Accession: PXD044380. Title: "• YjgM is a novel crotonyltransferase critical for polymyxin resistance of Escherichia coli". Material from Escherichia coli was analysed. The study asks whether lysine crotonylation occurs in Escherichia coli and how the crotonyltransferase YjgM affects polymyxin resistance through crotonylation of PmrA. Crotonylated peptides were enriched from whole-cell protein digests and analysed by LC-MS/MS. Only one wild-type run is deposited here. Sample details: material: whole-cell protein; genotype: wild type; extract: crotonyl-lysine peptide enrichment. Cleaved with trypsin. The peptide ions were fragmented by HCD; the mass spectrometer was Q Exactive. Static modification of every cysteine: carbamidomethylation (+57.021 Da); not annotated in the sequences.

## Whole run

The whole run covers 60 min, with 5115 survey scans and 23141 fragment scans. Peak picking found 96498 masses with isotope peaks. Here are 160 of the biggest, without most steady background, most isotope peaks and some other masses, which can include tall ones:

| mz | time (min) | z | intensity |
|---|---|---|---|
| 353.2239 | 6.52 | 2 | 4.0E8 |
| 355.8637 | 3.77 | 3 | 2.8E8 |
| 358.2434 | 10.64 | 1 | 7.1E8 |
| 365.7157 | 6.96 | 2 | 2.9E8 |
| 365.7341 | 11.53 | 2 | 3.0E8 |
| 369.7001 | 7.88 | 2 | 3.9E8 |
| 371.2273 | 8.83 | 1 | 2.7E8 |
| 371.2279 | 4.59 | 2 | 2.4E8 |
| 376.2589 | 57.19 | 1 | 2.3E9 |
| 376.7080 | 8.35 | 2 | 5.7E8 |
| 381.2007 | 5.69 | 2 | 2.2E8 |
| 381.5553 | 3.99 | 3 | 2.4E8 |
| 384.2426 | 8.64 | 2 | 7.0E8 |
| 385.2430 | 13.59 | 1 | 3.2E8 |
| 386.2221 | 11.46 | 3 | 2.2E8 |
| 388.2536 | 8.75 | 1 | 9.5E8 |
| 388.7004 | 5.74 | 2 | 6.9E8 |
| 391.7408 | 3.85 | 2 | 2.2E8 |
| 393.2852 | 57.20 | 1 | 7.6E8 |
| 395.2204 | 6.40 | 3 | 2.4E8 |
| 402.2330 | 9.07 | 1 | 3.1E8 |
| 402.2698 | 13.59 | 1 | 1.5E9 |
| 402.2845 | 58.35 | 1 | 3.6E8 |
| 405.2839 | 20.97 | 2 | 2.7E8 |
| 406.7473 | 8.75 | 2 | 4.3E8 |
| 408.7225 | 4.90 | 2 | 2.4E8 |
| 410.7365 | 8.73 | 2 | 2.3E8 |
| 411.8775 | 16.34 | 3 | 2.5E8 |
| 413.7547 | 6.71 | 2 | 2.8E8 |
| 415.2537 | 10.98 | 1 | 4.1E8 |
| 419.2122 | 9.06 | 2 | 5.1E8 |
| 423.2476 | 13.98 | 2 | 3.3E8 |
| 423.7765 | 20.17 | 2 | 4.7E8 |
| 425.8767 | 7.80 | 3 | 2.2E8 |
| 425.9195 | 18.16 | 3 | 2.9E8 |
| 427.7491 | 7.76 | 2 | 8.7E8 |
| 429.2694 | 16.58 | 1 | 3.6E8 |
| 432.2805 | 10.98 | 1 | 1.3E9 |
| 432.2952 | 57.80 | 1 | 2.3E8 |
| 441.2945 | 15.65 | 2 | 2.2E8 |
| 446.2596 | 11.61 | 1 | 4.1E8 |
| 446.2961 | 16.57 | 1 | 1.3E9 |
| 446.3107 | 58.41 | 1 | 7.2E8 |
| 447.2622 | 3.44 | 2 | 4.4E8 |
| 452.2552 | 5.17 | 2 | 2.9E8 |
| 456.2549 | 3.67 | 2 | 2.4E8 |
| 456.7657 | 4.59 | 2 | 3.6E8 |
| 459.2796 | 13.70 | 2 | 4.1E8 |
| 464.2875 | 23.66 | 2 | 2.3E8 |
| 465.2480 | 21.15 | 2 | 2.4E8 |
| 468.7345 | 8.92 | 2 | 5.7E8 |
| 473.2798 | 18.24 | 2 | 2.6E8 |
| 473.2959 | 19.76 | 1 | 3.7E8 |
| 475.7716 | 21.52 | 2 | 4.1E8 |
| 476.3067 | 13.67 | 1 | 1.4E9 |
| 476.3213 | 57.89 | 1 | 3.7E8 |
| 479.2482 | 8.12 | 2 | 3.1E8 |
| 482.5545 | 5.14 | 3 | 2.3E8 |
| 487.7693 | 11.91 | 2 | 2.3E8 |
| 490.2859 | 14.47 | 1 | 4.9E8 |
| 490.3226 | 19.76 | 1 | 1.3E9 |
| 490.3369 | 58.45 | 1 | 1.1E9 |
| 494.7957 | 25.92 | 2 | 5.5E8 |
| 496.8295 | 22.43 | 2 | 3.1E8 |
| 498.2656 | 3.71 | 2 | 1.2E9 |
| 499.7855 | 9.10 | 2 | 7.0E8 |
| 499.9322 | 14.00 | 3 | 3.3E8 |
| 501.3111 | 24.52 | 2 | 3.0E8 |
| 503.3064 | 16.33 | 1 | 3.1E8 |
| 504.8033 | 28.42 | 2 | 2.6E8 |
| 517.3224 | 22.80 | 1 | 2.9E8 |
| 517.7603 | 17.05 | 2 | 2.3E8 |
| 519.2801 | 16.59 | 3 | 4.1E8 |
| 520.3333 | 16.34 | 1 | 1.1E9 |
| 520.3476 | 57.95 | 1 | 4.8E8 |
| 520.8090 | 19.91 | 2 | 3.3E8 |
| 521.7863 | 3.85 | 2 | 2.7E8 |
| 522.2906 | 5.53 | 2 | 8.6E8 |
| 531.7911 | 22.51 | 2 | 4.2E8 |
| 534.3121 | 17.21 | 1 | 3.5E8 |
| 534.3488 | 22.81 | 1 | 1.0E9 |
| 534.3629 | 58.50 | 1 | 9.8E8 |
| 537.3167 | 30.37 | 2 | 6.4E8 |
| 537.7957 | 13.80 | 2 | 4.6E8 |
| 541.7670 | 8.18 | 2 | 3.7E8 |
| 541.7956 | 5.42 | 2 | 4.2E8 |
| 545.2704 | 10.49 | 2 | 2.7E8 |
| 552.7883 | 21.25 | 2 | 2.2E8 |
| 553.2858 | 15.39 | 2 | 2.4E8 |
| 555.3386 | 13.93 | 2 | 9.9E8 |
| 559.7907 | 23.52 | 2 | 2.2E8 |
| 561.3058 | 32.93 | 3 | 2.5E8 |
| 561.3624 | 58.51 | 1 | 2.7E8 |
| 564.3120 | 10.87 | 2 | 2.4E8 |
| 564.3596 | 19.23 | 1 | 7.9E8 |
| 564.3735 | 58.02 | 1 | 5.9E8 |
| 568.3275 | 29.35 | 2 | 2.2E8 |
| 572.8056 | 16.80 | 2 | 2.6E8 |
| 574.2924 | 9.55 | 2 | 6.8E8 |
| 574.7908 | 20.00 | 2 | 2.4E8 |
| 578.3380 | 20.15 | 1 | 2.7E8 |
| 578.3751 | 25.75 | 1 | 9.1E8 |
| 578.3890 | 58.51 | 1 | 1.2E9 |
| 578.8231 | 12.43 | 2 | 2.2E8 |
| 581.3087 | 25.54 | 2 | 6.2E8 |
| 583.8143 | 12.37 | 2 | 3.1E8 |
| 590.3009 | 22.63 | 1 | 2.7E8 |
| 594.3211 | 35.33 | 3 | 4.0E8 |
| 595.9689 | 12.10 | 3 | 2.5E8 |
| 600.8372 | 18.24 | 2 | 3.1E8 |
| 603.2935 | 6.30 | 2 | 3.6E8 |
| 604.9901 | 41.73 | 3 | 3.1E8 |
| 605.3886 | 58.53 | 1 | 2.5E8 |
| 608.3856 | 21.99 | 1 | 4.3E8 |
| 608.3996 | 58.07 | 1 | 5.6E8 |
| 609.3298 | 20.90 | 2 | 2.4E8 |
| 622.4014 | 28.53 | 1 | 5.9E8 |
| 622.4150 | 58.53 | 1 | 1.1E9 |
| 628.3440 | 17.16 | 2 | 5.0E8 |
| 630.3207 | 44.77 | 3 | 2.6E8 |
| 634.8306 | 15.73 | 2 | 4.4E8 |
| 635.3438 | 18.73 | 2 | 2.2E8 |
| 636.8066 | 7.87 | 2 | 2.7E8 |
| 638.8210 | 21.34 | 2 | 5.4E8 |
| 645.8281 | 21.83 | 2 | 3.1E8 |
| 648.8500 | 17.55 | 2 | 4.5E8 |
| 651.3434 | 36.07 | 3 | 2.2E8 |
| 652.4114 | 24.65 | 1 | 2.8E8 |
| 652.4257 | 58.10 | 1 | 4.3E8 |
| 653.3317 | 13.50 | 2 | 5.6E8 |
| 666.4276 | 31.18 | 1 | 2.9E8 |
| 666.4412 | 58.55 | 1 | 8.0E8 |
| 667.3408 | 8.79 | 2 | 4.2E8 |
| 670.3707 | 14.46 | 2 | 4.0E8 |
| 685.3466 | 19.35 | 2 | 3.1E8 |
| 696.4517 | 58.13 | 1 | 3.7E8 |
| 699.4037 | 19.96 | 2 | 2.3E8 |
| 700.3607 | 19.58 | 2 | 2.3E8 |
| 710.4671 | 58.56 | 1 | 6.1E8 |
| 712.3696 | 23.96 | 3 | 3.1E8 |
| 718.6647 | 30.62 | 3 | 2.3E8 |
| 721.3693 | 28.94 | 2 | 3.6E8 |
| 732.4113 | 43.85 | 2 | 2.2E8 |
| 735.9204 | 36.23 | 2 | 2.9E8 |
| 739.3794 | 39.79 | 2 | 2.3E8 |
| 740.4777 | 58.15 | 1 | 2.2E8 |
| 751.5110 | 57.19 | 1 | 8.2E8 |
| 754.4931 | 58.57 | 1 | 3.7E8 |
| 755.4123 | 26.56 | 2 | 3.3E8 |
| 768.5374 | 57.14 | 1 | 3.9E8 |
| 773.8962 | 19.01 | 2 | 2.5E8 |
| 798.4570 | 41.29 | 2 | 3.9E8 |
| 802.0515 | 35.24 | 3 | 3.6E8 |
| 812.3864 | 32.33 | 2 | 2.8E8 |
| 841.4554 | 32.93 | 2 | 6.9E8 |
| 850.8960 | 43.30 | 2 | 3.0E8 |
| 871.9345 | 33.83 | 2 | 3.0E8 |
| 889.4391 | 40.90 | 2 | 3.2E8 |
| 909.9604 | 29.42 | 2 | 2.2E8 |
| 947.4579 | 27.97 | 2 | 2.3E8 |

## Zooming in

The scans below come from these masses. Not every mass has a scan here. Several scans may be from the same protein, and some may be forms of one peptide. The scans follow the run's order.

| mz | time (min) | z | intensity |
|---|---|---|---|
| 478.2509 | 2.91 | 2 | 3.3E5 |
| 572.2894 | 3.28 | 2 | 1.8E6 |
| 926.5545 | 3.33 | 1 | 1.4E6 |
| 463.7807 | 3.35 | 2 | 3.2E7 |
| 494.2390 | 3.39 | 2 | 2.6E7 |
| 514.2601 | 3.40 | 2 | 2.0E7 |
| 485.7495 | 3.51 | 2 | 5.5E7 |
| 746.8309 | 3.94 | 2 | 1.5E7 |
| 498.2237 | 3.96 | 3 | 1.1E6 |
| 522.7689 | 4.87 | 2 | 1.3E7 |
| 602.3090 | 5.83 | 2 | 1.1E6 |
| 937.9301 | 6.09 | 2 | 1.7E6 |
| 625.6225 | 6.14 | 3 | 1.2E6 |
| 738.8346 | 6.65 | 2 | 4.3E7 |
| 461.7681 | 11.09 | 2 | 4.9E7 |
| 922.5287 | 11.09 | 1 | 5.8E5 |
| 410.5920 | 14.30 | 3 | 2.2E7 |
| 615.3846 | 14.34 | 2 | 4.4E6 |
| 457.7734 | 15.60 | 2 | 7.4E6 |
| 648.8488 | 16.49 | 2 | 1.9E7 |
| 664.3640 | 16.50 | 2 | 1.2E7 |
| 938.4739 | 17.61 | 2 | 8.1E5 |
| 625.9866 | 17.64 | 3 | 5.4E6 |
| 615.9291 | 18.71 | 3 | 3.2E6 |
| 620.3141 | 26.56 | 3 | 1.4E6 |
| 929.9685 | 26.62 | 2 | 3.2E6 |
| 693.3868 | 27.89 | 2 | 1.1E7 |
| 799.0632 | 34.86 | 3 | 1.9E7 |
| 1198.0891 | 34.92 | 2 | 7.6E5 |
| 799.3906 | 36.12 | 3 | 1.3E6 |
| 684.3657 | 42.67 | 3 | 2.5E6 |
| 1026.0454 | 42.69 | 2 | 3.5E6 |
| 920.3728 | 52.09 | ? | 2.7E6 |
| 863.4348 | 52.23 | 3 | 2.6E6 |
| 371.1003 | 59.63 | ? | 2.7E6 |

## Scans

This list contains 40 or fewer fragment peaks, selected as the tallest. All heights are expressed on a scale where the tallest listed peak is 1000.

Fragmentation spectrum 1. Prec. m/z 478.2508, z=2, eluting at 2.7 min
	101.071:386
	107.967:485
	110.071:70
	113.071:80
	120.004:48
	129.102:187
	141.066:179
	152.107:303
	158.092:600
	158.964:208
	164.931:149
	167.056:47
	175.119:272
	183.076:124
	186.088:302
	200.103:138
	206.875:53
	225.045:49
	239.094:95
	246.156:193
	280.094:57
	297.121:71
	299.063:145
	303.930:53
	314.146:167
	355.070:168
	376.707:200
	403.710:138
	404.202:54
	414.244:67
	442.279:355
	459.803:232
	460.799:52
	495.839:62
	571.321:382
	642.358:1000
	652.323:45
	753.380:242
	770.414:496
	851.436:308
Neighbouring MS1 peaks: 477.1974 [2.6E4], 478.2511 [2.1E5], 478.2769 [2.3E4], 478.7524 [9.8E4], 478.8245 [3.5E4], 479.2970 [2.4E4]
ID: NAQAEK[Crotonyl]AR (99%)
What each peak is: y1 175.119, y2 246.156, y3 442.279, y4 571.321, y5 642.358, y6 770.414, b2 186.088, b3 314.146, y6-H2O++ 376.707, b3-NH3 297.121, a2 158.092, internal AQ 200.103, imm. Q 101.071

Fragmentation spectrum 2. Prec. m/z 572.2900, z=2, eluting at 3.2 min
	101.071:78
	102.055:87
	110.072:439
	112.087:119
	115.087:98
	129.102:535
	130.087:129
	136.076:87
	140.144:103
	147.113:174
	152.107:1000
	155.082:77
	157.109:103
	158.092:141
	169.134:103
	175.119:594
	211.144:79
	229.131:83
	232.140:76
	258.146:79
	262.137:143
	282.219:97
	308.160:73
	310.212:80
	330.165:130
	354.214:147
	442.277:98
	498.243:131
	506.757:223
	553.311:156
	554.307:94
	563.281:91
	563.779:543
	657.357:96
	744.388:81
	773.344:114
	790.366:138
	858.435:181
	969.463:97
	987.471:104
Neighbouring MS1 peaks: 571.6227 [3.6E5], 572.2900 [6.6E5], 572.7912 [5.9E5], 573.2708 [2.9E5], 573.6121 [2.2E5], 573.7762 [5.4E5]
ID: REAEESAK[Crotonyl]R (99%)
What each peak is: y1 175.119, y3 442.277, y7 858.435, y8 987.471, b7 773.344, b8 969.463, y1-H2O 157.109, y1-NH3 158.092, y2-NH3 354.214, precursor-H2O++ 563.281, precursor-NH3++ 563.779, imm. E 102.055, imm. R-NH3 112.087

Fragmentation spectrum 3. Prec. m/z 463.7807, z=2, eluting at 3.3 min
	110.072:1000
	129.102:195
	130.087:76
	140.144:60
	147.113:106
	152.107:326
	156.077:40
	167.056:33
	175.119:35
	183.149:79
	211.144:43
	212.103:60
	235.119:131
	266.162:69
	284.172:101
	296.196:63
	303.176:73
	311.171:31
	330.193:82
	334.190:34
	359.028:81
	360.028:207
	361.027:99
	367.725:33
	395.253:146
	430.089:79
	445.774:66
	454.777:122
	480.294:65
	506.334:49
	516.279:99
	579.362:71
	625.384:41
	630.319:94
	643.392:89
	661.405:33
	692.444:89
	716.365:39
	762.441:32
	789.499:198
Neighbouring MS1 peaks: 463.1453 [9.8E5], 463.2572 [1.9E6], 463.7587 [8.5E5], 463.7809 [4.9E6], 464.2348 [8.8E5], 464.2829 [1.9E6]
ID: HPLVK[Crotonyl]HK (99%)
What each peak is: y1 147.113, y2 284.172, y3 480.294, y4 579.362, y5 692.444, y6 789.499, y6++ 395.253, b2 235.119, b5 643.392, y1-H2O 129.102, y1-NH3 130.087, y2-H2O 266.162, b3-H2O 330.193, b5-H2O 625.384, b6-H2O 762.441, precursor-H2O++ 454.777, internal PL-CO 183.149, internal PL 211.144, internal VK[Crotonyl] 296.196, internal K[Crotonyl]H 334.190, internal PLVK[Crotonyl] 506.334, imm. H 110.072

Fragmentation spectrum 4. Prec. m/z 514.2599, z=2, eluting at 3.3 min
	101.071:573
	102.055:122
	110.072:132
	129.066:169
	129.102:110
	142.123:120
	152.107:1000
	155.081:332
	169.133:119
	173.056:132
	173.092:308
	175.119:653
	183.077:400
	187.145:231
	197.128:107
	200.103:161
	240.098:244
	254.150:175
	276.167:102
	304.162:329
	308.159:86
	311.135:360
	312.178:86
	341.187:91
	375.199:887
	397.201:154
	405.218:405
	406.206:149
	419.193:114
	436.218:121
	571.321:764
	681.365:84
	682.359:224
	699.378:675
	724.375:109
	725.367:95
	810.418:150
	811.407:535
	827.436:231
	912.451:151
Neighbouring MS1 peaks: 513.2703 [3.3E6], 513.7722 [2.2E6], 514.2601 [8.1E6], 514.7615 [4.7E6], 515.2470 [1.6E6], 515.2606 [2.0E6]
ID: EAQQK[Crotonyl]AER (99%)
What each peak is: y1 175.119, y2 304.162, y3 375.199, y4 571.321, y5 699.378, y6 827.436, y5-H2O 681.365, y5-NH3 682.359, y5-H2O++ 341.187, y6-NH3 810.418, y6-H2O++ 405.218, b2-H2O 183.077, b3-H2O 311.135, a1 102.055, a2 173.092, internal AQ 200.103, imm. Q 101.071

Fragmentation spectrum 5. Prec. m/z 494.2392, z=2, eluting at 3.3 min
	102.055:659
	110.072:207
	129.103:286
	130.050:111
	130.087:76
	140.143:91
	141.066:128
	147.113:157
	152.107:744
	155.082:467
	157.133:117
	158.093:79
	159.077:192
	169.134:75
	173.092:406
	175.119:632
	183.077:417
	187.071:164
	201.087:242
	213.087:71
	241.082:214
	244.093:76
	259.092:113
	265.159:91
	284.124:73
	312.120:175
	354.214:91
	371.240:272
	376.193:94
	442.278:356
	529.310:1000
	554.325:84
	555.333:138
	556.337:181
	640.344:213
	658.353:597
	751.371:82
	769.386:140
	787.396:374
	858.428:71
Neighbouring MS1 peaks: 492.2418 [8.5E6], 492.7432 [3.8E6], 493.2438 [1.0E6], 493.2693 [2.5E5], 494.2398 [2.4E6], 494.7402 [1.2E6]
Compared with scan 2, the neutral mass is about 156.10 Da lighter. Recurring here: scan 2's y1, y3 and y7.
ID: EAEESAK[Crotonyl]R (99%)
What each peak is: y1 175.119, y2 371.240, y3 442.278, y4 529.310, y4++ 265.159, y5 658.353, y6 787.396, y7 858.428, b2 201.087, y1-NH3 158.093, y2-NH3 354.214, y5-H2O 640.344, y6-H2O 769.386, b2-H2O 183.077, b3-H2O 312.120, a1 102.055, a2 173.092, internal SA-H2O 141.066, internal SA 159.077, internal EE-H2O 241.082, internal EE 259.092

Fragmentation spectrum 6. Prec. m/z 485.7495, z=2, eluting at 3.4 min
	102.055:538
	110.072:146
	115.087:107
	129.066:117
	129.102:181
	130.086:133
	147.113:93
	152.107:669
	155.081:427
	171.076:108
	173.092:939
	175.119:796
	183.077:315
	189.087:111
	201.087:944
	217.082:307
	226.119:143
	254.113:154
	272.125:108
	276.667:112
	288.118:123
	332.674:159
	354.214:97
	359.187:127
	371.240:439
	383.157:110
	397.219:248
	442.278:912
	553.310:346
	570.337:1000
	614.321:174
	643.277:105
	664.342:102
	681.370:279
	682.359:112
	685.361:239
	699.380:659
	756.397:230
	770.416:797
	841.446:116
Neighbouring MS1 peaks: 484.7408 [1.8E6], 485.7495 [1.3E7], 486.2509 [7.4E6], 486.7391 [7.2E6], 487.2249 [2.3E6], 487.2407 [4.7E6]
ID: EAAEQAK[Crotonyl]R (99%)
What each peak is: y1 175.119, y2 371.240, y3 442.278, y4 570.337, y5 699.380, y6 770.416, y7 841.446, b2 201.087, b3 272.125, y2-NH3 354.214, y4-NH3 553.310, y5-H2O 681.370, y5-NH3 682.359, b2-H2O 183.077, b3-H2O 254.113, b4-H2O 383.157, a1 102.055, a2 173.092

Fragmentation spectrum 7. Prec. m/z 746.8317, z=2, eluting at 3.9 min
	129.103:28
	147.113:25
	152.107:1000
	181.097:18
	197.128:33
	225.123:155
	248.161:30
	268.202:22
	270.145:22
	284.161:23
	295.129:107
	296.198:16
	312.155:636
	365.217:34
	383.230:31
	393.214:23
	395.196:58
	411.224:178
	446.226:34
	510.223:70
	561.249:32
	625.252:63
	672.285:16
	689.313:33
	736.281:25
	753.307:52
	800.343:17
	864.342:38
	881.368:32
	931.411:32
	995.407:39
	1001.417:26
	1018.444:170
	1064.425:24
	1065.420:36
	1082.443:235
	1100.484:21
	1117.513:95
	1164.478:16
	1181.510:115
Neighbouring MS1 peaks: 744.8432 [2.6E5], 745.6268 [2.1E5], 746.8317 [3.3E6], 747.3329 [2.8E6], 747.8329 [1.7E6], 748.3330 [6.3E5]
ID: DK[Crotonyl]VSNQQDDM[Oxidation]TK (99%)
What each peak is: y1 147.113, y2 248.161, y3 395.196, y4 510.223, y5 625.252, y6 753.307, y7 881.368, y8 995.407, y9 1082.443, y10 1181.510, y11++ 689.313, b2 312.155, b3 411.224, y1-H2O 129.103, y4-CH4SO 446.226, y5-CH4SO 561.249, y6-NH3 736.281, y7-NH3 864.342, y8-CH4SO 931.411, y9-CH4SO 1018.444, y9-H2O 1064.425, y9-NH3 1065.420, y10-CH4SO 1117.513, y10-NH3 1164.478, b2-NH3 295.129, b3-H2O 393.214, a2 284.161, a3 383.230, internal K[Crotonyl]V-CO 268.202, internal K[Crotonyl]V 296.198

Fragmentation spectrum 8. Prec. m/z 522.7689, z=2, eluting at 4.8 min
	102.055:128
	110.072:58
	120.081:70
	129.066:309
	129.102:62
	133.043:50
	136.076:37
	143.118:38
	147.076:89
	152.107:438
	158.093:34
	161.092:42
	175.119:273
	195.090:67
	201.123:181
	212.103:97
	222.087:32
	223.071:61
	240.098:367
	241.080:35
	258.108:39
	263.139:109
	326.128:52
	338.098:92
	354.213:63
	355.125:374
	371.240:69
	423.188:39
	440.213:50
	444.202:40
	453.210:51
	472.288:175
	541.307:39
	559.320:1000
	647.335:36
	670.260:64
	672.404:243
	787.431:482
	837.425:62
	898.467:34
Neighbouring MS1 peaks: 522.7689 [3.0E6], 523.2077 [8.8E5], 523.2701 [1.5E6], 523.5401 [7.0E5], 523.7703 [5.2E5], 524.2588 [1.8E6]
ID: EQDISTK[Crotonyl]R (99%)
What each peak is: y1 175.119, y2 371.240, y3 472.288, y4 559.320, y5 672.404, y6 787.431, b2 258.108, y1-NH3 158.093, y2-NH3 354.213, y4-H2O 541.307, y7-NH3 898.467, b2-H2O 240.098, b2-NH3 241.080, b3-H2O 355.125, a1 102.055, internal IS 201.123

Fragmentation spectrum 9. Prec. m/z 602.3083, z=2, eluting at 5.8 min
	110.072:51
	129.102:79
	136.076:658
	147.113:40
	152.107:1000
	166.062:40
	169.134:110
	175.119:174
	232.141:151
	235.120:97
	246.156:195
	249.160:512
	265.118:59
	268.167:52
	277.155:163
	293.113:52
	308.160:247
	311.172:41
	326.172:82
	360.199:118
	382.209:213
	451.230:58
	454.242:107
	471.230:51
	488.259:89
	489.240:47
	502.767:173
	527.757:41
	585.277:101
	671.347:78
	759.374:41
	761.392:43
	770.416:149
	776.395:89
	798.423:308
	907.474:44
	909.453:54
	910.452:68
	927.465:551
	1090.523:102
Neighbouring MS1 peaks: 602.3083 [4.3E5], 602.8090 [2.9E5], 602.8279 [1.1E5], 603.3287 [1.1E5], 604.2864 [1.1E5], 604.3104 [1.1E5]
ID: LYEK[Crotonyl]NQQGR (99%)
What each peak is: y1 175.119, y2 232.141, y3 360.199, y4 488.259, y6 798.423, y7 927.465, y8 1090.523, b2 277.155, y4-NH3 471.230, y5-NH3 585.277, y7-H2O 909.453, a2 249.160, internal YE-CO 265.118, internal YE 293.113, internal EK[Crotonyl]-H2O 308.160, internal K[Crotonyl]N 311.172, internal EK[Crotonyl] 326.172, imm. Y 136.076

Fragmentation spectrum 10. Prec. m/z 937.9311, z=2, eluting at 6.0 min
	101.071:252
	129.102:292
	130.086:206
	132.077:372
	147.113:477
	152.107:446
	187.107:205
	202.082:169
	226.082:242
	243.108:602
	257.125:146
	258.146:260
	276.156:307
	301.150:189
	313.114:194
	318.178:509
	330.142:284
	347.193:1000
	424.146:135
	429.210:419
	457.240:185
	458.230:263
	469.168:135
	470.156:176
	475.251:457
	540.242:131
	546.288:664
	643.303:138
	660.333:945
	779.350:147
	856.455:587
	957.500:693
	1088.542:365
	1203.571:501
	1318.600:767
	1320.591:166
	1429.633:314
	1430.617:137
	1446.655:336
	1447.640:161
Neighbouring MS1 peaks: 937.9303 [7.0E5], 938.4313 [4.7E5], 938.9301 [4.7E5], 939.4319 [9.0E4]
ID: VSNQQDDMTK[Crotonyl]NAQAEK (99%)
What each peak is: y1 147.113, y2 276.156, y3 347.193, y4 475.251, y5 546.288, y6 660.333, y7 856.455, y8 957.500, y9 1088.542, y10 1203.571, y11 1318.600, y12 1446.655, b2 187.107, b3 301.150, b4 429.210, y1-H2O 129.102, y1-NH3 130.086, y2-H2O 258.146, y4-H2O 457.240, y4-NH3 458.230, y6-NH3 643.303, y12-NH3 1429.633, y13-NH3++ 779.350, b5-NH3 540.242, internal SN 202.082, internal NQ 243.108, internal QQ 257.125, internal SNQ 330.142, imm. Q 101.071

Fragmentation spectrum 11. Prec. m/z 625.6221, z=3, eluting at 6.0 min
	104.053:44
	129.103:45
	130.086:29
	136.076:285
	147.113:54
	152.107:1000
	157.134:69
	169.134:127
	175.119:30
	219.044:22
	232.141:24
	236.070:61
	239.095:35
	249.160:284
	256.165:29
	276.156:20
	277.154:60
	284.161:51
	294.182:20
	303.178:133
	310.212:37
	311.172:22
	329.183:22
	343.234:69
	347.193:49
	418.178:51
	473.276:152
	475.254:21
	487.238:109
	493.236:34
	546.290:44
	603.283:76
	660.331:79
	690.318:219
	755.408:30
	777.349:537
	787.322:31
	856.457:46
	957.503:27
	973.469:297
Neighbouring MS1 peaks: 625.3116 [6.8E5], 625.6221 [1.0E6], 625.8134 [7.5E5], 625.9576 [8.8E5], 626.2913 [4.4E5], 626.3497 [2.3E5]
The same neutral mass as scan 10, in a different charge state and at about the same time. The peaks in common include that scan's y1, y2, y3, y4, y5, y6, y7 and y8.
ID: VSNQQDDMTK[Crotonyl]NAQAEK (90%)
What each peak is: y1 147.113, y2 276.156, y3 347.193, y4 475.254, y5 546.290, y6 660.331, y7 856.457, y8 957.503, b7 787.322, y1-H2O 129.103, y1-NH3 130.086, y3-H2O 329.183, imm. M 104.053

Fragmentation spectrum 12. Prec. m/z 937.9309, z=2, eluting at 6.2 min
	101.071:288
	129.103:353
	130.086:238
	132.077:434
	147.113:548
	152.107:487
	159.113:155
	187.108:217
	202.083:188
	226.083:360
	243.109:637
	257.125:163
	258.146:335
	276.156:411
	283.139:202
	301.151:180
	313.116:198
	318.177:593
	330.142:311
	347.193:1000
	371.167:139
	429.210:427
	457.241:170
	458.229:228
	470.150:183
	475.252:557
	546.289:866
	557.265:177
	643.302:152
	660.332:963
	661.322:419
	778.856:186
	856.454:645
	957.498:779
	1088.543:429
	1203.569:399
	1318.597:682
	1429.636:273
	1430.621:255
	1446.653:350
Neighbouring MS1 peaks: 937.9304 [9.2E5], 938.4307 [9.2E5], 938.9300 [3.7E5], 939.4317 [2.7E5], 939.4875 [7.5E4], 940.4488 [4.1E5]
The same precursor as scan 10 and at about the same time. The peaks in common include scan 10's y5, y6, y7, y8, y9, y10, y11 and y12.
ID: VSNQQDDMTK[Crotonyl]NAQAEK (99%)
What each peak is: y1 147.113, y2 276.156, y3 347.193, y4 475.252, y5 546.289, y6 660.332, y7 856.454, y8 957.498, y9 1088.543, y10 1203.569, y11 1318.597, y12 1446.653, b2 187.108, b3 301.151, b4 429.210, b5 557.265, y1-H2O 129.103, y1-NH3 130.086, y2-H2O 258.146, y4-H2O 457.241, y4-NH3 458.229, y6-NH3 643.302, y12-NH3 1429.636, y13-H2O++ 778.856, b3-H2O 283.139, a2 159.113, internal SN 202.083, internal NQ 243.109, internal QQ 257.125, internal SNQ 330.142, internal NQQ 371.167, imm. Q 101.071

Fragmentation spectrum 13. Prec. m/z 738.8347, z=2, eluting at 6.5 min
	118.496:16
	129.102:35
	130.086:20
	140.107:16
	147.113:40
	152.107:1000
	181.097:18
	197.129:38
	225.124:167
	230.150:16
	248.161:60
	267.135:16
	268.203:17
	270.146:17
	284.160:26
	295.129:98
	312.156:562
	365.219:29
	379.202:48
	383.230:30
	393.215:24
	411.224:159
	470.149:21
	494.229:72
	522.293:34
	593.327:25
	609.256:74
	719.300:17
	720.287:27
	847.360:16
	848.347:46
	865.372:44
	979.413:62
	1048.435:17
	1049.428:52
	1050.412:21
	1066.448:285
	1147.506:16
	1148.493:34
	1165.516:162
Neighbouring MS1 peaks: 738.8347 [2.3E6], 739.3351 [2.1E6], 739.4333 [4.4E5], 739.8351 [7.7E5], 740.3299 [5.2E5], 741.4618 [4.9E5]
Against scan 7, the neutral mass is about 15.99 Da lighter. Recurring here: that scan's b2, b3, y1 and y2. Moved by the same mass: scan 7's y3 to 379.202, y4 to 494.229, y5 to 609.256, y7 to 865.372, y8 to 979.413.
ID: DK[Crotonyl]VSNQQDDMTK (99%)
What each peak is: y1 147.113, y2 248.161, y3 379.202, y4 494.229, y5 609.256, y7 865.372, y8 979.413, y9 1066.448, y10 1165.516, b2 312.156, b3 411.224, y1-H2O 129.102, y1-NH3 130.086, y2-H2O 230.150, y6-H2O 719.300, y6-NH3 720.287, y7-H2O 847.360, y7-NH3 848.347, y9-H2O 1048.435, y9-NH3 1049.428, y10-H2O 1147.506, y10-NH3 1148.493, b2-NH3 295.129, b3-H2O 393.215, a2 284.160, a3 383.230

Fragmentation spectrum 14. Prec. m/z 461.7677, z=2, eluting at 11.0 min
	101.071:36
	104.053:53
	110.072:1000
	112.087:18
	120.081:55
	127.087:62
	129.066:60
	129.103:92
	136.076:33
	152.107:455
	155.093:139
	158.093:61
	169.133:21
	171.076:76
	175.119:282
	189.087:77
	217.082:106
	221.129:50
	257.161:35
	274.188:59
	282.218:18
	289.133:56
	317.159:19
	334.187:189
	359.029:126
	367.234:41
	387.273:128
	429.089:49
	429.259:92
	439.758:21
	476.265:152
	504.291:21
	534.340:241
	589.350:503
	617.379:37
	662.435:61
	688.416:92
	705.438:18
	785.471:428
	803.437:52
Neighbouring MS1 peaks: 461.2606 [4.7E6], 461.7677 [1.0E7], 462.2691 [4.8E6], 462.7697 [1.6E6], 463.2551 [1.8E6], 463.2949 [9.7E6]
ID: HK[Crotonyl]LGLMR (99%)
What each peak is: y1 175.119, y4 476.265, y5 589.350, y6 785.471, b2 334.187, b4 504.291, b5 617.379, y1-NH3 158.093, y2-NH3 289.133, b2-NH3 317.159, b3-H2O 429.259, internal K[Crotonyl]LG 367.234, imm. M 104.053, imm. H 110.072, imm. R-NH3 112.087

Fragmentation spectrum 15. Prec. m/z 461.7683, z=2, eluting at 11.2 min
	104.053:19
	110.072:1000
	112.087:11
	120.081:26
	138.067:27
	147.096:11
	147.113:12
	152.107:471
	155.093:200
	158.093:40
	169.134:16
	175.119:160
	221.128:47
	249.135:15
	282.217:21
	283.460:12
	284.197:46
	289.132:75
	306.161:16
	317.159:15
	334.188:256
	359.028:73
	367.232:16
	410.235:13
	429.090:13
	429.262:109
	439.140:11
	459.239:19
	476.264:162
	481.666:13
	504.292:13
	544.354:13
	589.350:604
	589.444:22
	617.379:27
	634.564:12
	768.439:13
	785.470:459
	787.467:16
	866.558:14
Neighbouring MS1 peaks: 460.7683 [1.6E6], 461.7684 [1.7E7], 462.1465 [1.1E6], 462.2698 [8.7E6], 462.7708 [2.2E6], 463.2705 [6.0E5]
The same precursor as scan 14 and at about the same time. The peaks in common include that scan's b2, b4, b5, y1, y4, y5 and y6.
ID: HK[Crotonyl]LGLMR (99%)
What each peak is: y1 175.119, y2 306.161, y4 476.264, y5 589.350, y6 785.470, b2 334.188, b4 504.292, b5 617.379, y1-NH3 158.093, y2-NH3 289.132, y4-NH3 459.239, y6-NH3 768.439, b2-NH3 317.159, b3-H2O 429.262, internal LGL 284.197, internal K[Crotonyl]LG 367.232, imm. M 104.053, imm. H 110.072, imm. R-NH3 112.087

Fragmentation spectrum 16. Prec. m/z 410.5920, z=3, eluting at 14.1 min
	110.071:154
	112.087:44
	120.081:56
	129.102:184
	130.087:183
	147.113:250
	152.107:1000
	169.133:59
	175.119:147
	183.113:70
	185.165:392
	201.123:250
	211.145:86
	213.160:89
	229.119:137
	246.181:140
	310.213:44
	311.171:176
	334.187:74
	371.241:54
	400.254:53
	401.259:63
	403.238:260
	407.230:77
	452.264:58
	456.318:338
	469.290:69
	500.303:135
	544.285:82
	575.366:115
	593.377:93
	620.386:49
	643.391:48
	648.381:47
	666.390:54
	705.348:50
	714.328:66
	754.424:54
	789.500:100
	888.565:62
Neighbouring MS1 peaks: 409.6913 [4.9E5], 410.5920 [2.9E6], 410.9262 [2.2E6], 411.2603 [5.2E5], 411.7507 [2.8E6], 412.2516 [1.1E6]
ID: IVEVK[Crotonyl]HPLVK (99%)
What each peak is: y1 147.113, y2 246.181, y4 456.318, y5 593.377, y6 789.500, y7 888.565, b2 213.160, y1-H2O 129.102, y1-NH3 130.087, y8-H2O++ 500.303, a2 185.165, internal PLV 310.213, imm. H 110.071

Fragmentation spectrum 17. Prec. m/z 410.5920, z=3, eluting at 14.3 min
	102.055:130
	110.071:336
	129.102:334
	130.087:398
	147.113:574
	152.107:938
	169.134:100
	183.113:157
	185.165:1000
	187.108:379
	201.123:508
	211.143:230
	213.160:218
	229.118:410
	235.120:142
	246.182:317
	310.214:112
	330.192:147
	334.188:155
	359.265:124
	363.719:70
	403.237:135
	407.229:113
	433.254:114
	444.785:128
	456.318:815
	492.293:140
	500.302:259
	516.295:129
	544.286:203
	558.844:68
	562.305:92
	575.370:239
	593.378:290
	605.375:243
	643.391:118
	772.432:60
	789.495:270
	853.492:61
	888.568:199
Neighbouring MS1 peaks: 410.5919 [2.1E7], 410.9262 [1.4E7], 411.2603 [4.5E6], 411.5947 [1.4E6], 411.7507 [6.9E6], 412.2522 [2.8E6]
Same precursor as scan 16 and at about the same time. Shared peaks include scan 16's b2, y1, y2, y4, y5, y6 and y7.
ID: IVEVK[Crotonyl]HPLVK (99%)
What each peak is: y1 147.113, y2 246.182, y3 359.265, y4 456.318, y5 593.378, y6 789.495, y7 888.568, y7++ 444.785, y9++ 558.844, b2 213.160, y1-H2O 129.102, y1-NH3 130.087, y8-H2O++ 500.302, b7-H2O 853.492, a2 185.165, internal VE-CO 201.123, internal PL 211.143, internal VE 229.118, internal HP 235.120, internal PLV 310.214, internal K[Crotonyl]H 334.188, internal VK[Crotonyl]H 433.254, imm. E 102.055, imm. H 110.071

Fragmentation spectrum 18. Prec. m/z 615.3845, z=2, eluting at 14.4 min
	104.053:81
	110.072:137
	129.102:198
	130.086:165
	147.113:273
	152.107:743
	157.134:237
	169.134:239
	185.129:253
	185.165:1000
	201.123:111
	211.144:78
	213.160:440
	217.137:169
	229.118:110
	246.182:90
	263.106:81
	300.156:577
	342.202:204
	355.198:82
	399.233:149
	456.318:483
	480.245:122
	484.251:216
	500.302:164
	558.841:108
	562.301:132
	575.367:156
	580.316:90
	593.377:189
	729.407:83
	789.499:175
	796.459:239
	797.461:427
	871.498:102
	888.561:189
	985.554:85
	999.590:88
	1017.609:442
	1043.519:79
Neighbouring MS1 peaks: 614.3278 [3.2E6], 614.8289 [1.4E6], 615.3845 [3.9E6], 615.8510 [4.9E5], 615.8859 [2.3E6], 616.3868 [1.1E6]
Same neutral mass as scan 16, in a different charge state and at about the same time. Recurring here: that scan's b2, y1, y2, y4, y5, y6 and y7.
ID: IVEVK[Crotonyl]HPLVK (99%)
What each peak is: y1 147.113, y2 246.182, y4 456.318, y5 593.377, y6 789.499, y7 888.561, y8 1017.609, y9++ 558.841, b2 213.160, b3 342.202, b7 871.498, y1-H2O 129.102, y1-NH3 130.086, y8-H2O 999.590, y8-H2O++ 500.302, a2 185.165, internal VE-CO 201.123, internal PL 211.144, internal VE 229.118, internal EVK[Crotonyl]H 562.301, imm. H 110.072

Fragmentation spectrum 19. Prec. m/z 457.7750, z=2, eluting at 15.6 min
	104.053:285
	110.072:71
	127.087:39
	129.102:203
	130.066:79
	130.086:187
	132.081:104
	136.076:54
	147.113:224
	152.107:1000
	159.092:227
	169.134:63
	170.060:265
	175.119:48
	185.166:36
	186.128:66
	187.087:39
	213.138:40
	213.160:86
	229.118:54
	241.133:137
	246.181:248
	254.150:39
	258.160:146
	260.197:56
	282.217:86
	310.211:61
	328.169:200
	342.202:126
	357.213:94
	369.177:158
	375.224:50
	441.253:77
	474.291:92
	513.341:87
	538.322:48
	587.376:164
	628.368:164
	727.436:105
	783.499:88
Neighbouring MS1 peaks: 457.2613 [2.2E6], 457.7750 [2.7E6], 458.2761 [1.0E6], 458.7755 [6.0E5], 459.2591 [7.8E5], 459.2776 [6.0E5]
ID: MK[Crotonyl]IVEVK (99%)
What each peak is: y1 147.113, y2 246.181, y3 375.224, y4 474.291, y5 587.376, y6 783.499, b2 328.169, b3 441.253, y1-H2O 129.102, y1-NH3 130.086, y3-H2O 357.213, internal IVE 342.202, internal K[Crotonyl]IVE 538.322, imm. M 104.053

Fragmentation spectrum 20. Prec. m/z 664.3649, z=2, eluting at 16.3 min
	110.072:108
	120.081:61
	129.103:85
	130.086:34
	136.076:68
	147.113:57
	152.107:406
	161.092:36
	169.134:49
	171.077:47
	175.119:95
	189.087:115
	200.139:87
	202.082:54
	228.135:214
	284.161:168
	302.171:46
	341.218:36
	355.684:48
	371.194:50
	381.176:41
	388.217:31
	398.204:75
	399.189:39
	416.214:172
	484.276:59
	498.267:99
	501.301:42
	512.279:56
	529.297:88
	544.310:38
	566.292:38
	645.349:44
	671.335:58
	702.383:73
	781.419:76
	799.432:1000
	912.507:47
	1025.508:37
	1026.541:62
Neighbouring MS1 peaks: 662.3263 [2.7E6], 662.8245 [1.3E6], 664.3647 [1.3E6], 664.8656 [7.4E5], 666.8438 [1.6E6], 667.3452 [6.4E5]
ID: STLNIPGTGGK[Crotonyl]SK (99%)
What each peak is: y1 147.113, y5 544.310, y6 645.349, y7 702.383, y8 799.432, y9 912.507, b2 189.087, b3 302.171, b4 416.214, b5 529.297, y1-H2O 129.103, y1-NH3 130.086, y8-H2O 781.419, b2-H2O 171.077, b3-H2O 284.161, b4-H2O 398.204, b4-NH3 399.189, a2 161.092, a4 388.217, a5 501.301, internal LN-CO 200.139, internal LN 228.135, internal LNI 341.218, internal PGTGGK[Crotonyl] 566.292

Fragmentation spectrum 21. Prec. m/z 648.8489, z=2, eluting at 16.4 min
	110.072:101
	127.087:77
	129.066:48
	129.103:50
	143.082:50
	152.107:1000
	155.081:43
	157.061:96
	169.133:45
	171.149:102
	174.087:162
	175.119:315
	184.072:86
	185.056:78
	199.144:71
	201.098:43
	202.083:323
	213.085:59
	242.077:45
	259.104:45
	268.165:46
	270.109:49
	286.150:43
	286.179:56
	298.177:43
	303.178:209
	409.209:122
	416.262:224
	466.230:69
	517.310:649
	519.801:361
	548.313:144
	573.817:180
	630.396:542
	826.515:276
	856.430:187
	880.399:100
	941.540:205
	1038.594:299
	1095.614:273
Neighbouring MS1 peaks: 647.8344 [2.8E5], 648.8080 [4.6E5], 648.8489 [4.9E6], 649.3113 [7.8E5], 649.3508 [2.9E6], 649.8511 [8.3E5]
ID: NSGPDK[Crotonyl]LTLQR (99%)
What each peak is: y1 175.119, y2 303.178, y3 416.262, y4 517.310, y5 630.396, y6 826.515, y7 941.540, y8 1038.594, y8++ 519.801, y9 1095.614, y9++ 548.313, b2 202.083, b3 259.104, y2-NH3 286.150, b2-H2O 184.072, b2-NH3 185.056, b3-NH3 242.077, a2 174.087, internal GP-CO 127.087, internal GP 155.081, internal PD 213.085, internal GPD 270.109, internal PDK[Crotonyl] 409.209, internal GPDK[Crotonyl] 466.230

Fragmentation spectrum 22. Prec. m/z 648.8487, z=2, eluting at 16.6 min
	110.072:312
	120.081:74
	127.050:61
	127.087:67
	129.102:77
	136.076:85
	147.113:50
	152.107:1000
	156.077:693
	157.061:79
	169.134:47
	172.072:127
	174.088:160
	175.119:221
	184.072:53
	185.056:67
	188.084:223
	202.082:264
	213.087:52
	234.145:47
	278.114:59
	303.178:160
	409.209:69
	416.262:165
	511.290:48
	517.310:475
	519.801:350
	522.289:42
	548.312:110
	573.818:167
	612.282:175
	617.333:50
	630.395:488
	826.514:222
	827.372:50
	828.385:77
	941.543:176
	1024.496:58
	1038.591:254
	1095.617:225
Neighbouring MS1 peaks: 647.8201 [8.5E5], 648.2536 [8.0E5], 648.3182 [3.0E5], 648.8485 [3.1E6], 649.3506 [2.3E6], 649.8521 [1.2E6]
The same precursor as scan 21 and at about the same time. Shared peaks include scan 21's y4, y5, y6, y7, y8, y8++, y9 and y9++.
ID: NSGPDK[Crotonyl]LTLQR (99%)
What each peak is: y1 175.119, y2 303.178, y3 416.262, y4 517.310, y5 630.395, y6 826.514, y7 941.543, y8 1038.591, y8++ 519.801, y9 1095.617, y9++ 548.312, b2 202.082, y8-NH3++ 511.290, b2-H2O 184.072, b2-NH3 185.056, a2 174.088, internal PD 213.087, internal PDK[Crotonyl] 409.209, internal PDK[Crotonyl]L 522.289

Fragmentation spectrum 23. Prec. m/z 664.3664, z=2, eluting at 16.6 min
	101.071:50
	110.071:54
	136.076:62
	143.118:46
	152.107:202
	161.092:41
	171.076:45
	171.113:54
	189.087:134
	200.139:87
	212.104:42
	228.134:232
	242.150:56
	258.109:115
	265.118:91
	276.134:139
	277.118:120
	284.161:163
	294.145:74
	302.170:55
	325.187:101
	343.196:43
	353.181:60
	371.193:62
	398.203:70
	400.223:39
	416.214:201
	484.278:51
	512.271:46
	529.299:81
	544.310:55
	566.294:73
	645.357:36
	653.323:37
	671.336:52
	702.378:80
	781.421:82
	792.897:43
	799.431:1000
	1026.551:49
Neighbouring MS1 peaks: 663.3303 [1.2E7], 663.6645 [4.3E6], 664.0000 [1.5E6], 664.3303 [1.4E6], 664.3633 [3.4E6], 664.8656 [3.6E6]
Same precursor as scan 20 and at about the same time. The peaks in common include scan 20's b2, b3, b4, b5, y5, y6, y7 and y8.
ID: STLNIPGTGGK[Crotonyl]SK (98%)
What each peak is: y5 544.310, y6 645.357, y7 702.378, y8 799.431, y8++ 400.223, y10 1026.551, b2 189.087, b3 302.170, b4 416.214, b5 529.299, y8-H2O 781.421, b2-H2O 171.076, b3-H2O 284.161, b4-H2O 398.203, b5-NH3 512.271, a2 161.092, internal LN-CO 200.139, internal LN 228.134, internal NIP 325.187, internal PGTGGK[Crotonyl] 566.294

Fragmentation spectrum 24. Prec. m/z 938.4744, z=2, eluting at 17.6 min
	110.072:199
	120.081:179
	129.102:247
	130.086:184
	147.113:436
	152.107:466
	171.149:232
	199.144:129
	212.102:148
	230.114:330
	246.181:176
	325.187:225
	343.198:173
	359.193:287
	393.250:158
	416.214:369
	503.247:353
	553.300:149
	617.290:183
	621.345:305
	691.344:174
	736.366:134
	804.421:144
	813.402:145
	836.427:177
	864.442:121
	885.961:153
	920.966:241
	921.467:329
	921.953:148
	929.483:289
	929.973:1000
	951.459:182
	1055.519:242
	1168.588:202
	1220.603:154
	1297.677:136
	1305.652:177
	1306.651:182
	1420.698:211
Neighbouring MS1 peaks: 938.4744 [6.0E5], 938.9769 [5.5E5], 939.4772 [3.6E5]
ID: QTLIDHLNQK[Crotonyl]NSGPDK (90%)
What each peak is: y1 147.113, y3 359.193, y4 416.214, y5 503.247, y6 617.290, y9 1055.519, y10 1168.588, y11 1305.652, b2 230.114, b3 343.198, y1-H2O 129.102, y1-NH3 130.086, b2-H2O 212.102, b3-H2O 325.187, b5-H2O 553.300, b6-NH3 691.344, b7-NH3 804.421, precursor-H2O++ 929.483, precursor-NH3++ 929.973, imm. H 110.072, y11 M+1 1306.651

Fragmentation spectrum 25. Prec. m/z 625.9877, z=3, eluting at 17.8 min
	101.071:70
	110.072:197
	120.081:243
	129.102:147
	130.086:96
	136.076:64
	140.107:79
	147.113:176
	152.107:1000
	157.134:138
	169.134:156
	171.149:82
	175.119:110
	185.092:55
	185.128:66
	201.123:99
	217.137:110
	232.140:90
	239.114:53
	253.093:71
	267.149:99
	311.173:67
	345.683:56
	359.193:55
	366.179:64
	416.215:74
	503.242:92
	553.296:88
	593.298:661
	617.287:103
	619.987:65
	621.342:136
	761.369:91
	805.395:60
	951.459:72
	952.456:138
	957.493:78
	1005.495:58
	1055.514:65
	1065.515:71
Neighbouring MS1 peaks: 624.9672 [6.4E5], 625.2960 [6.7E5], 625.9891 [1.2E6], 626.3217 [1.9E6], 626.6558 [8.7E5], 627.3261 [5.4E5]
The same neutral mass as scan 24, in a different charge state and at about the same time. Shared peaks include that scan's y1, y3, y4, y5, y6 and y9.
ID: QTLIDHLNQK[Crotonyl]NSGPDK (90%)
What each peak is: y1 147.113, y3 359.193, y4 416.215, y5 503.242, y6 617.287, y9 1055.514, y1-H2O 129.102, y1-NH3 130.086, b5-H2O 553.296, b6-H2O++ 345.683, b10-H2O++ 621.342, a1 101.071, precursor-H2O+++ 619.987, internal IDH 366.179, imm. H 110.072

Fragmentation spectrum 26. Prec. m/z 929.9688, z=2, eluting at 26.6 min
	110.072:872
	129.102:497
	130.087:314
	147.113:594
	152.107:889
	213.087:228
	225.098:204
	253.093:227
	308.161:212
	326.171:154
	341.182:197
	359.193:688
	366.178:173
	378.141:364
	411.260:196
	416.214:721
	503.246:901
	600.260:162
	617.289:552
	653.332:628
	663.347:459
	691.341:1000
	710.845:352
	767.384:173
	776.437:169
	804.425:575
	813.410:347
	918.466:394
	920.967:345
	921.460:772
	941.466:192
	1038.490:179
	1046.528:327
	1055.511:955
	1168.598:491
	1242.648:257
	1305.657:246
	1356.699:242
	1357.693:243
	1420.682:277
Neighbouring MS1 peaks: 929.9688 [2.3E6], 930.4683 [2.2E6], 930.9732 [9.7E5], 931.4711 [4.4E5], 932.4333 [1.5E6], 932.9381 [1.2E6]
Compared with scan 24, the neutral mass is about 17.01 Da lighter. Recurring here: scan 24's y1, y3, y4, y5, y6, y9, y10 and y11.
ID: [Gln->pyro-Glu]-QTLIDHLNQK[Crotonyl]NSGPDK (99%)
What each peak is: y1 147.113, y3 359.193, y4 416.214, y5 503.246, y6 617.289, y7 813.410, y8 941.466, y9 1055.511, y10 1168.598, y11 1305.657, y11++ 653.332, y12 1420.682, y12++ 710.845, y13++ 767.384, b2 213.087, b3 326.171, b6 691.341, b7 804.425, b8 918.466, b9 1046.528, b10 1242.648, b11 1356.699, y1-H2O 129.102, y1-NH3 130.087, y3-H2O 341.182, y6-NH3 600.260, y9-NH3 1038.490, b3-H2O 308.161, a6 663.347, precursor-H2O++ 920.967, precursor-NH3++ 921.460, internal DH-CO 225.098, internal DH 253.093, internal IDH 366.178, imm. H 110.072, b11 M+1 1357.693

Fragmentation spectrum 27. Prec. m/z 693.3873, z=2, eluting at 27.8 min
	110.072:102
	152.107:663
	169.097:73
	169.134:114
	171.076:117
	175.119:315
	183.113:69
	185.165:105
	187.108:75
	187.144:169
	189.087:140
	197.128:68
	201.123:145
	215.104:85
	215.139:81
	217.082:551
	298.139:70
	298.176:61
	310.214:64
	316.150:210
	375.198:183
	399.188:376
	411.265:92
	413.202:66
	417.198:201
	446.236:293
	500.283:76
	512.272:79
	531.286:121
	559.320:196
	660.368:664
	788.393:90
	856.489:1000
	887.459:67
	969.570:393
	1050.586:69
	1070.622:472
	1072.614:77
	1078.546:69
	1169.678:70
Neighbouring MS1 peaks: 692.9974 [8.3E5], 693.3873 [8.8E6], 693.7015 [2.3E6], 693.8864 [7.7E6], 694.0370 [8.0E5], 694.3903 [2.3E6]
ID: TDVTIK[Crotonyl]TLAAER (99%)
What each peak is: y1 175.119, y3 375.198, y4 446.236, y5 559.320, y6 660.368, y7 856.489, y8 969.570, y9 1070.622, b2 217.082, b3 316.150, b4 417.198, b3-H2O 298.139, b4-H2O 399.188, b5-H2O 512.272, a2 189.087, internal VT-H2O 183.113, internal DV-CO 187.108, internal TI-CO 187.144, internal TI-H2O 197.128, internal VT 201.123, internal DV 215.104, internal TI 215.139, internal K[Crotonyl]T 298.176, internal IK[Crotonyl] 310.214

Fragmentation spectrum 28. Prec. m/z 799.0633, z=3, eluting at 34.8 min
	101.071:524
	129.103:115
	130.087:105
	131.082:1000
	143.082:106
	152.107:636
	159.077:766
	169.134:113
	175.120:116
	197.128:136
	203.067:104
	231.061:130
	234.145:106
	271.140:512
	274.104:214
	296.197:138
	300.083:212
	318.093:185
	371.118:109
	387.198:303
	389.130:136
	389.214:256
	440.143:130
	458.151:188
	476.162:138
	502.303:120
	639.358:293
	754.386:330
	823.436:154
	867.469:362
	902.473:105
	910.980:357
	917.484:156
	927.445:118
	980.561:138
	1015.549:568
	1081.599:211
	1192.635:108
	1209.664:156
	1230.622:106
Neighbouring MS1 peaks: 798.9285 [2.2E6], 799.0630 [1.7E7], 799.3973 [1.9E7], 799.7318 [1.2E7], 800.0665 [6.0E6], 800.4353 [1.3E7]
ID: SADDSVSAQEK[Crotonyl]QTLIDHLNQK (99%)
What each peak is: y3 389.214, y4 502.303, y5 639.358, y6 754.386, y7 867.469, y8 980.561, y9 1081.599, y10 1209.664, y15++ 910.980, b2 159.077, b3 274.104, b4 389.130, b5 476.162, y1-H2O 129.103, y1-NH3 130.087, y10-NH3 1192.635, y13-NH3++ 823.436, y15-NH3++ 902.473, b4-H2O 371.118, b5-H2O 458.151, a2 131.082, internal DS 203.067, internal DD 231.061, internal DDS-H2O 300.083, internal DDS 318.093, imm. Q 101.071

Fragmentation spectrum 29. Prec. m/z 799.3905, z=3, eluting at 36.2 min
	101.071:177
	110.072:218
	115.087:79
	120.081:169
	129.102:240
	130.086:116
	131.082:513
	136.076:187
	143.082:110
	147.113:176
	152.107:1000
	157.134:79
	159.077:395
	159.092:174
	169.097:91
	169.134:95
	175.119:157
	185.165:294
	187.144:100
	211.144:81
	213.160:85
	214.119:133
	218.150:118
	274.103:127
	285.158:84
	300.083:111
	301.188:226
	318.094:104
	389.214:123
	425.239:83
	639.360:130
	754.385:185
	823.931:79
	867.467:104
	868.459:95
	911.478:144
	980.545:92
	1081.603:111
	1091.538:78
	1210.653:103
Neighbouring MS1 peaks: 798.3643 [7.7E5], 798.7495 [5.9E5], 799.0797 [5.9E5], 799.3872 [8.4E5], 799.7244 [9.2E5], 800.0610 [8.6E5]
ID: SADDSVSAQEK[Crotonyl]Q[Deamidated]TLIDHLNQK (35%)
What each peak is: y1 147.113, y3 389.214, y5 639.360, y6 754.385, y7 867.467, y8 980.545, y9 1081.603, y10 1210.653, y15++ 911.478, b2 159.077, b3 274.103, y1-H2O 129.102, y1-NH3 130.086, y13-NH3++ 823.931, a2 131.082, internal DDS-H2O 300.083, internal DDS 318.094, imm. Q 101.071, imm. H 110.072

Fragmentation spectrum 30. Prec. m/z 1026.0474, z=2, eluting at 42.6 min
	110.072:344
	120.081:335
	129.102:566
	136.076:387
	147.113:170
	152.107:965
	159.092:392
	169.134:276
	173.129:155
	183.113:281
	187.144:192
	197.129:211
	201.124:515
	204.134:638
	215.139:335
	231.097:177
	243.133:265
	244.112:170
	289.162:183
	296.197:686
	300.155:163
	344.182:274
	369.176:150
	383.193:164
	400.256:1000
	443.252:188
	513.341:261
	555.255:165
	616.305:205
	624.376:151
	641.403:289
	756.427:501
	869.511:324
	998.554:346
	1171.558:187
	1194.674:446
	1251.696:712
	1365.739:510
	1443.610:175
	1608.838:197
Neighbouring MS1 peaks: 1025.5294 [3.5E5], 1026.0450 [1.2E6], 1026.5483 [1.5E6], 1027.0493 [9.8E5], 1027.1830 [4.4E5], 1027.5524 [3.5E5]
ID: VTIEGWNGPVEIDQIK[Crotonyl]GK (99%)
What each peak is: y1 147.113, y2 204.134, y3 400.256, y4 513.341, y5 641.403, y6 756.427, y7 869.511, y8 998.554, y10 1194.674, y11 1251.696, y12 1365.739, y14 1608.838, b2 201.124, b4 443.252, y1-H2O 129.102, y5-NH3 624.376, b2-H2O 183.113, b3-H2O 296.197, a2 173.129, internal PV-CO 169.134, internal TI-CO 187.144, internal PV 197.129, internal TI 215.139, internal IE 243.133, internal IEG 300.155, internal TIE 344.182, internal GPVE 383.193, imm. W 159.092

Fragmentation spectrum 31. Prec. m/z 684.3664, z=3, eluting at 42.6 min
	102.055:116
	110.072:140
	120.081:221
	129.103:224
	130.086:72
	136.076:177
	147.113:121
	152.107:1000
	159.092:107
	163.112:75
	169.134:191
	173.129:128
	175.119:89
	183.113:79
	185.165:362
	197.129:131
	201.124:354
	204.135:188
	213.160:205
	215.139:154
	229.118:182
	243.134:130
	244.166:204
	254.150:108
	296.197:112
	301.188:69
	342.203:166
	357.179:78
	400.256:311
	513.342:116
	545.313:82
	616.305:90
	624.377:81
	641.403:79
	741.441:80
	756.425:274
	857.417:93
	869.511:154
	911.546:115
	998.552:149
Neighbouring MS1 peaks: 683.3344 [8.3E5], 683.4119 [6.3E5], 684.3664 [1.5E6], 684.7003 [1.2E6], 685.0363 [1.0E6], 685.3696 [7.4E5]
Same neutral mass as scan 30, in a different charge state and at about the same time. Recurring here: scan 30's y1, y2, y3, y4, y5, y6, y7 and y8.
ID: VTIEGWNGPVEIDQIK[Crotonyl]GK (99%)
What each peak is: y1 147.113, y2 204.135, y3 400.256, y4 513.342, y5 641.403, y6 756.425, y7 869.511, y8 998.552, b2 201.124, b8 857.417, y1-H2O 129.103, y1-NH3 130.086, y5-NH3 624.377, b2-H2O 183.113, b3-H2O 296.197, a2 173.129, internal GPV 254.150, internal VEI 342.203, internal IDQ 357.179, imm. E 102.055, imm. W 159.092

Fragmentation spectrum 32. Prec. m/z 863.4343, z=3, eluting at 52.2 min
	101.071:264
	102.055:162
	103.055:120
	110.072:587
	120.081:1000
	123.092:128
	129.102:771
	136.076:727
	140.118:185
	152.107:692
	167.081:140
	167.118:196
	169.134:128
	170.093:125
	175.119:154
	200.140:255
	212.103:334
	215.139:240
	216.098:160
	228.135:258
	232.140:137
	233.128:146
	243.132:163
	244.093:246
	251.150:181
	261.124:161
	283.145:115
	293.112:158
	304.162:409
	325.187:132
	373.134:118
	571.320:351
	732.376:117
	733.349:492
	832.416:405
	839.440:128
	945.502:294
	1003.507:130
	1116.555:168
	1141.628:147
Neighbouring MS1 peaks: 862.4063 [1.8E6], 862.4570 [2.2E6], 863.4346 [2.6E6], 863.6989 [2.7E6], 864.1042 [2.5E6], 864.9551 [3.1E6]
ID: NEETLEPVPYFQK[Crotonyl]LVSNIDER (90%)
What each peak is: y1 175.119, y2 304.162, y6 733.349, y7 832.416, y8 945.502, y9 1141.628, y9++ 571.320, b2 244.093, b3 373.134, a2 216.098, internal NI-CO 200.140, internal TL 215.139, internal NI 228.135, internal PY-CO 233.128, internal LE 243.132, internal PY 261.124, internal QK[Crotonyl] 325.187, internal PYFQK[Crotonyl] 732.376, imm. Q 101.071, imm. E 102.055, imm. F 120.081, imm. Y 136.076

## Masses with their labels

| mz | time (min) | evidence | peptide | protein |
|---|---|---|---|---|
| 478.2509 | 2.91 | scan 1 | NAQAEK[Crotonyl]AR | infB |
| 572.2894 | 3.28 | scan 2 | REAEESAK[Crotonyl]R | infB |
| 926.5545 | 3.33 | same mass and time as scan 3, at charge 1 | HPLVK[Crotonyl]HK | upp |
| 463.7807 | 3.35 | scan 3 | HPLVK[Crotonyl]HK | upp |
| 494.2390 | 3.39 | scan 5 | EAEESAK[Crotonyl]R | infB |
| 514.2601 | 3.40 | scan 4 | EAQQK[Crotonyl]AER | infB |
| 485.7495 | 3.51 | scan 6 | EAAEQAK[Crotonyl]R | infB |
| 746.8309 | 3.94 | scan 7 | DK[Crotonyl]VSNQQDDM[Oxidation]TK | infB |
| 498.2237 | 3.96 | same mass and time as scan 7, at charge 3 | DK[Crotonyl]VSNQQDDM[Oxidation]TK | infB |
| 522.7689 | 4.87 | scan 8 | EQDISTK[Crotonyl]R | upp |
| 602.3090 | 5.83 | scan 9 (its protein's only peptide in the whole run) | LYEK[Crotonyl]NQQGR | rcsD (rests on one peptide) |
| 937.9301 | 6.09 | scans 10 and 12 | VSNQQDDMTK[Crotonyl]NAQAEK | infB |
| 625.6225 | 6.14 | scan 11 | VSNQQDDMTK[Crotonyl]NAQAEK | infB |
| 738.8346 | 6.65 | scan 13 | DK[Crotonyl]VSNQQDDMTK | infB |
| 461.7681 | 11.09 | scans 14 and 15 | HK[Crotonyl]LGLMR | upp |
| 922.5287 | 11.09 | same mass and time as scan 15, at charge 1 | HK[Crotonyl]LGLMR | upp |
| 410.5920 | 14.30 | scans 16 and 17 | IVEVK[Crotonyl]HPLVK | upp |
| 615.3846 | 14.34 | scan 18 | IVEVK[Crotonyl]HPLVK | upp |
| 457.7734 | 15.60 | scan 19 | MK[Crotonyl]IVEVK | upp |
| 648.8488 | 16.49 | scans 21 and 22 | NSGPDK[Crotonyl]LTLQR | infB |
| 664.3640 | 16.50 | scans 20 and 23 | STLNIPGTGGK[Crotonyl]SK | infB |
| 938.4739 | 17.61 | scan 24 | QTLIDHLNQK[Crotonyl]NSGPDK | infB |
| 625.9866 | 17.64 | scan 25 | QTLIDHLNQK[Crotonyl]NSGPDK | infB |
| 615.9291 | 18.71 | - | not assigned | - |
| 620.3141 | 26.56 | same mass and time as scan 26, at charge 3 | [Gln->pyro-Glu]-QTLIDHLNQK[Crotonyl]NSGPDK | infB |
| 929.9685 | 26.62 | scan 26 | [Gln->pyro-Glu]-QTLIDHLNQK[Crotonyl]NSGPDK | infB |
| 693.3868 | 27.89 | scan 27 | TDVTIK[Crotonyl]TLAAER | infB |
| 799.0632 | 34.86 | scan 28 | SADDSVSAQEK[Crotonyl]QTLIDHLNQK | infB |
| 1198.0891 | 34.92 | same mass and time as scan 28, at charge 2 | SADDSVSAQEK[Crotonyl]QTLIDHLNQK | infB |
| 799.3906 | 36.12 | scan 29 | SADDSVSAQEK[Crotonyl]Q[Deamidated]TLIDHLNQK (only a guess) | infB, if the peptide is right |
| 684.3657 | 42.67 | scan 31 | VTIEGWNGPVEIDQIK[Crotonyl]GK | upp |
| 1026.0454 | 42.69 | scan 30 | VTIEGWNGPVEIDQIK[Crotonyl]GK | upp |
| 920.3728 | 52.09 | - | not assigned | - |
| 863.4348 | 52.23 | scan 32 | NEETLEPVPYFQK[Crotonyl]LVSNIDER | upp |
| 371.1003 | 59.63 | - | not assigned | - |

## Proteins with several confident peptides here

- Scans 1, 2, 4, 5, 6, 7, 10, 11, 12, 13, 20, 21, 22, 23, 24, 25, 26, 27 and 28: 12 peptides of Translation initiation factor IF-2 (infB, P0A706). These scans cover residues 2-13, 32-63, 67-79, 118-142 and 156-175 of its 890 residues. Scan 29 may belong here too.
- Scans 3, 8, 14, 15, 16, 17, 18, 19, 30, 31 and 32: 7 peptides of Uracil phosphoribosyltransferase (upp, P0A8F2). These scans cover residues 1-27, 52-69 and 104-124 of its 208 residues.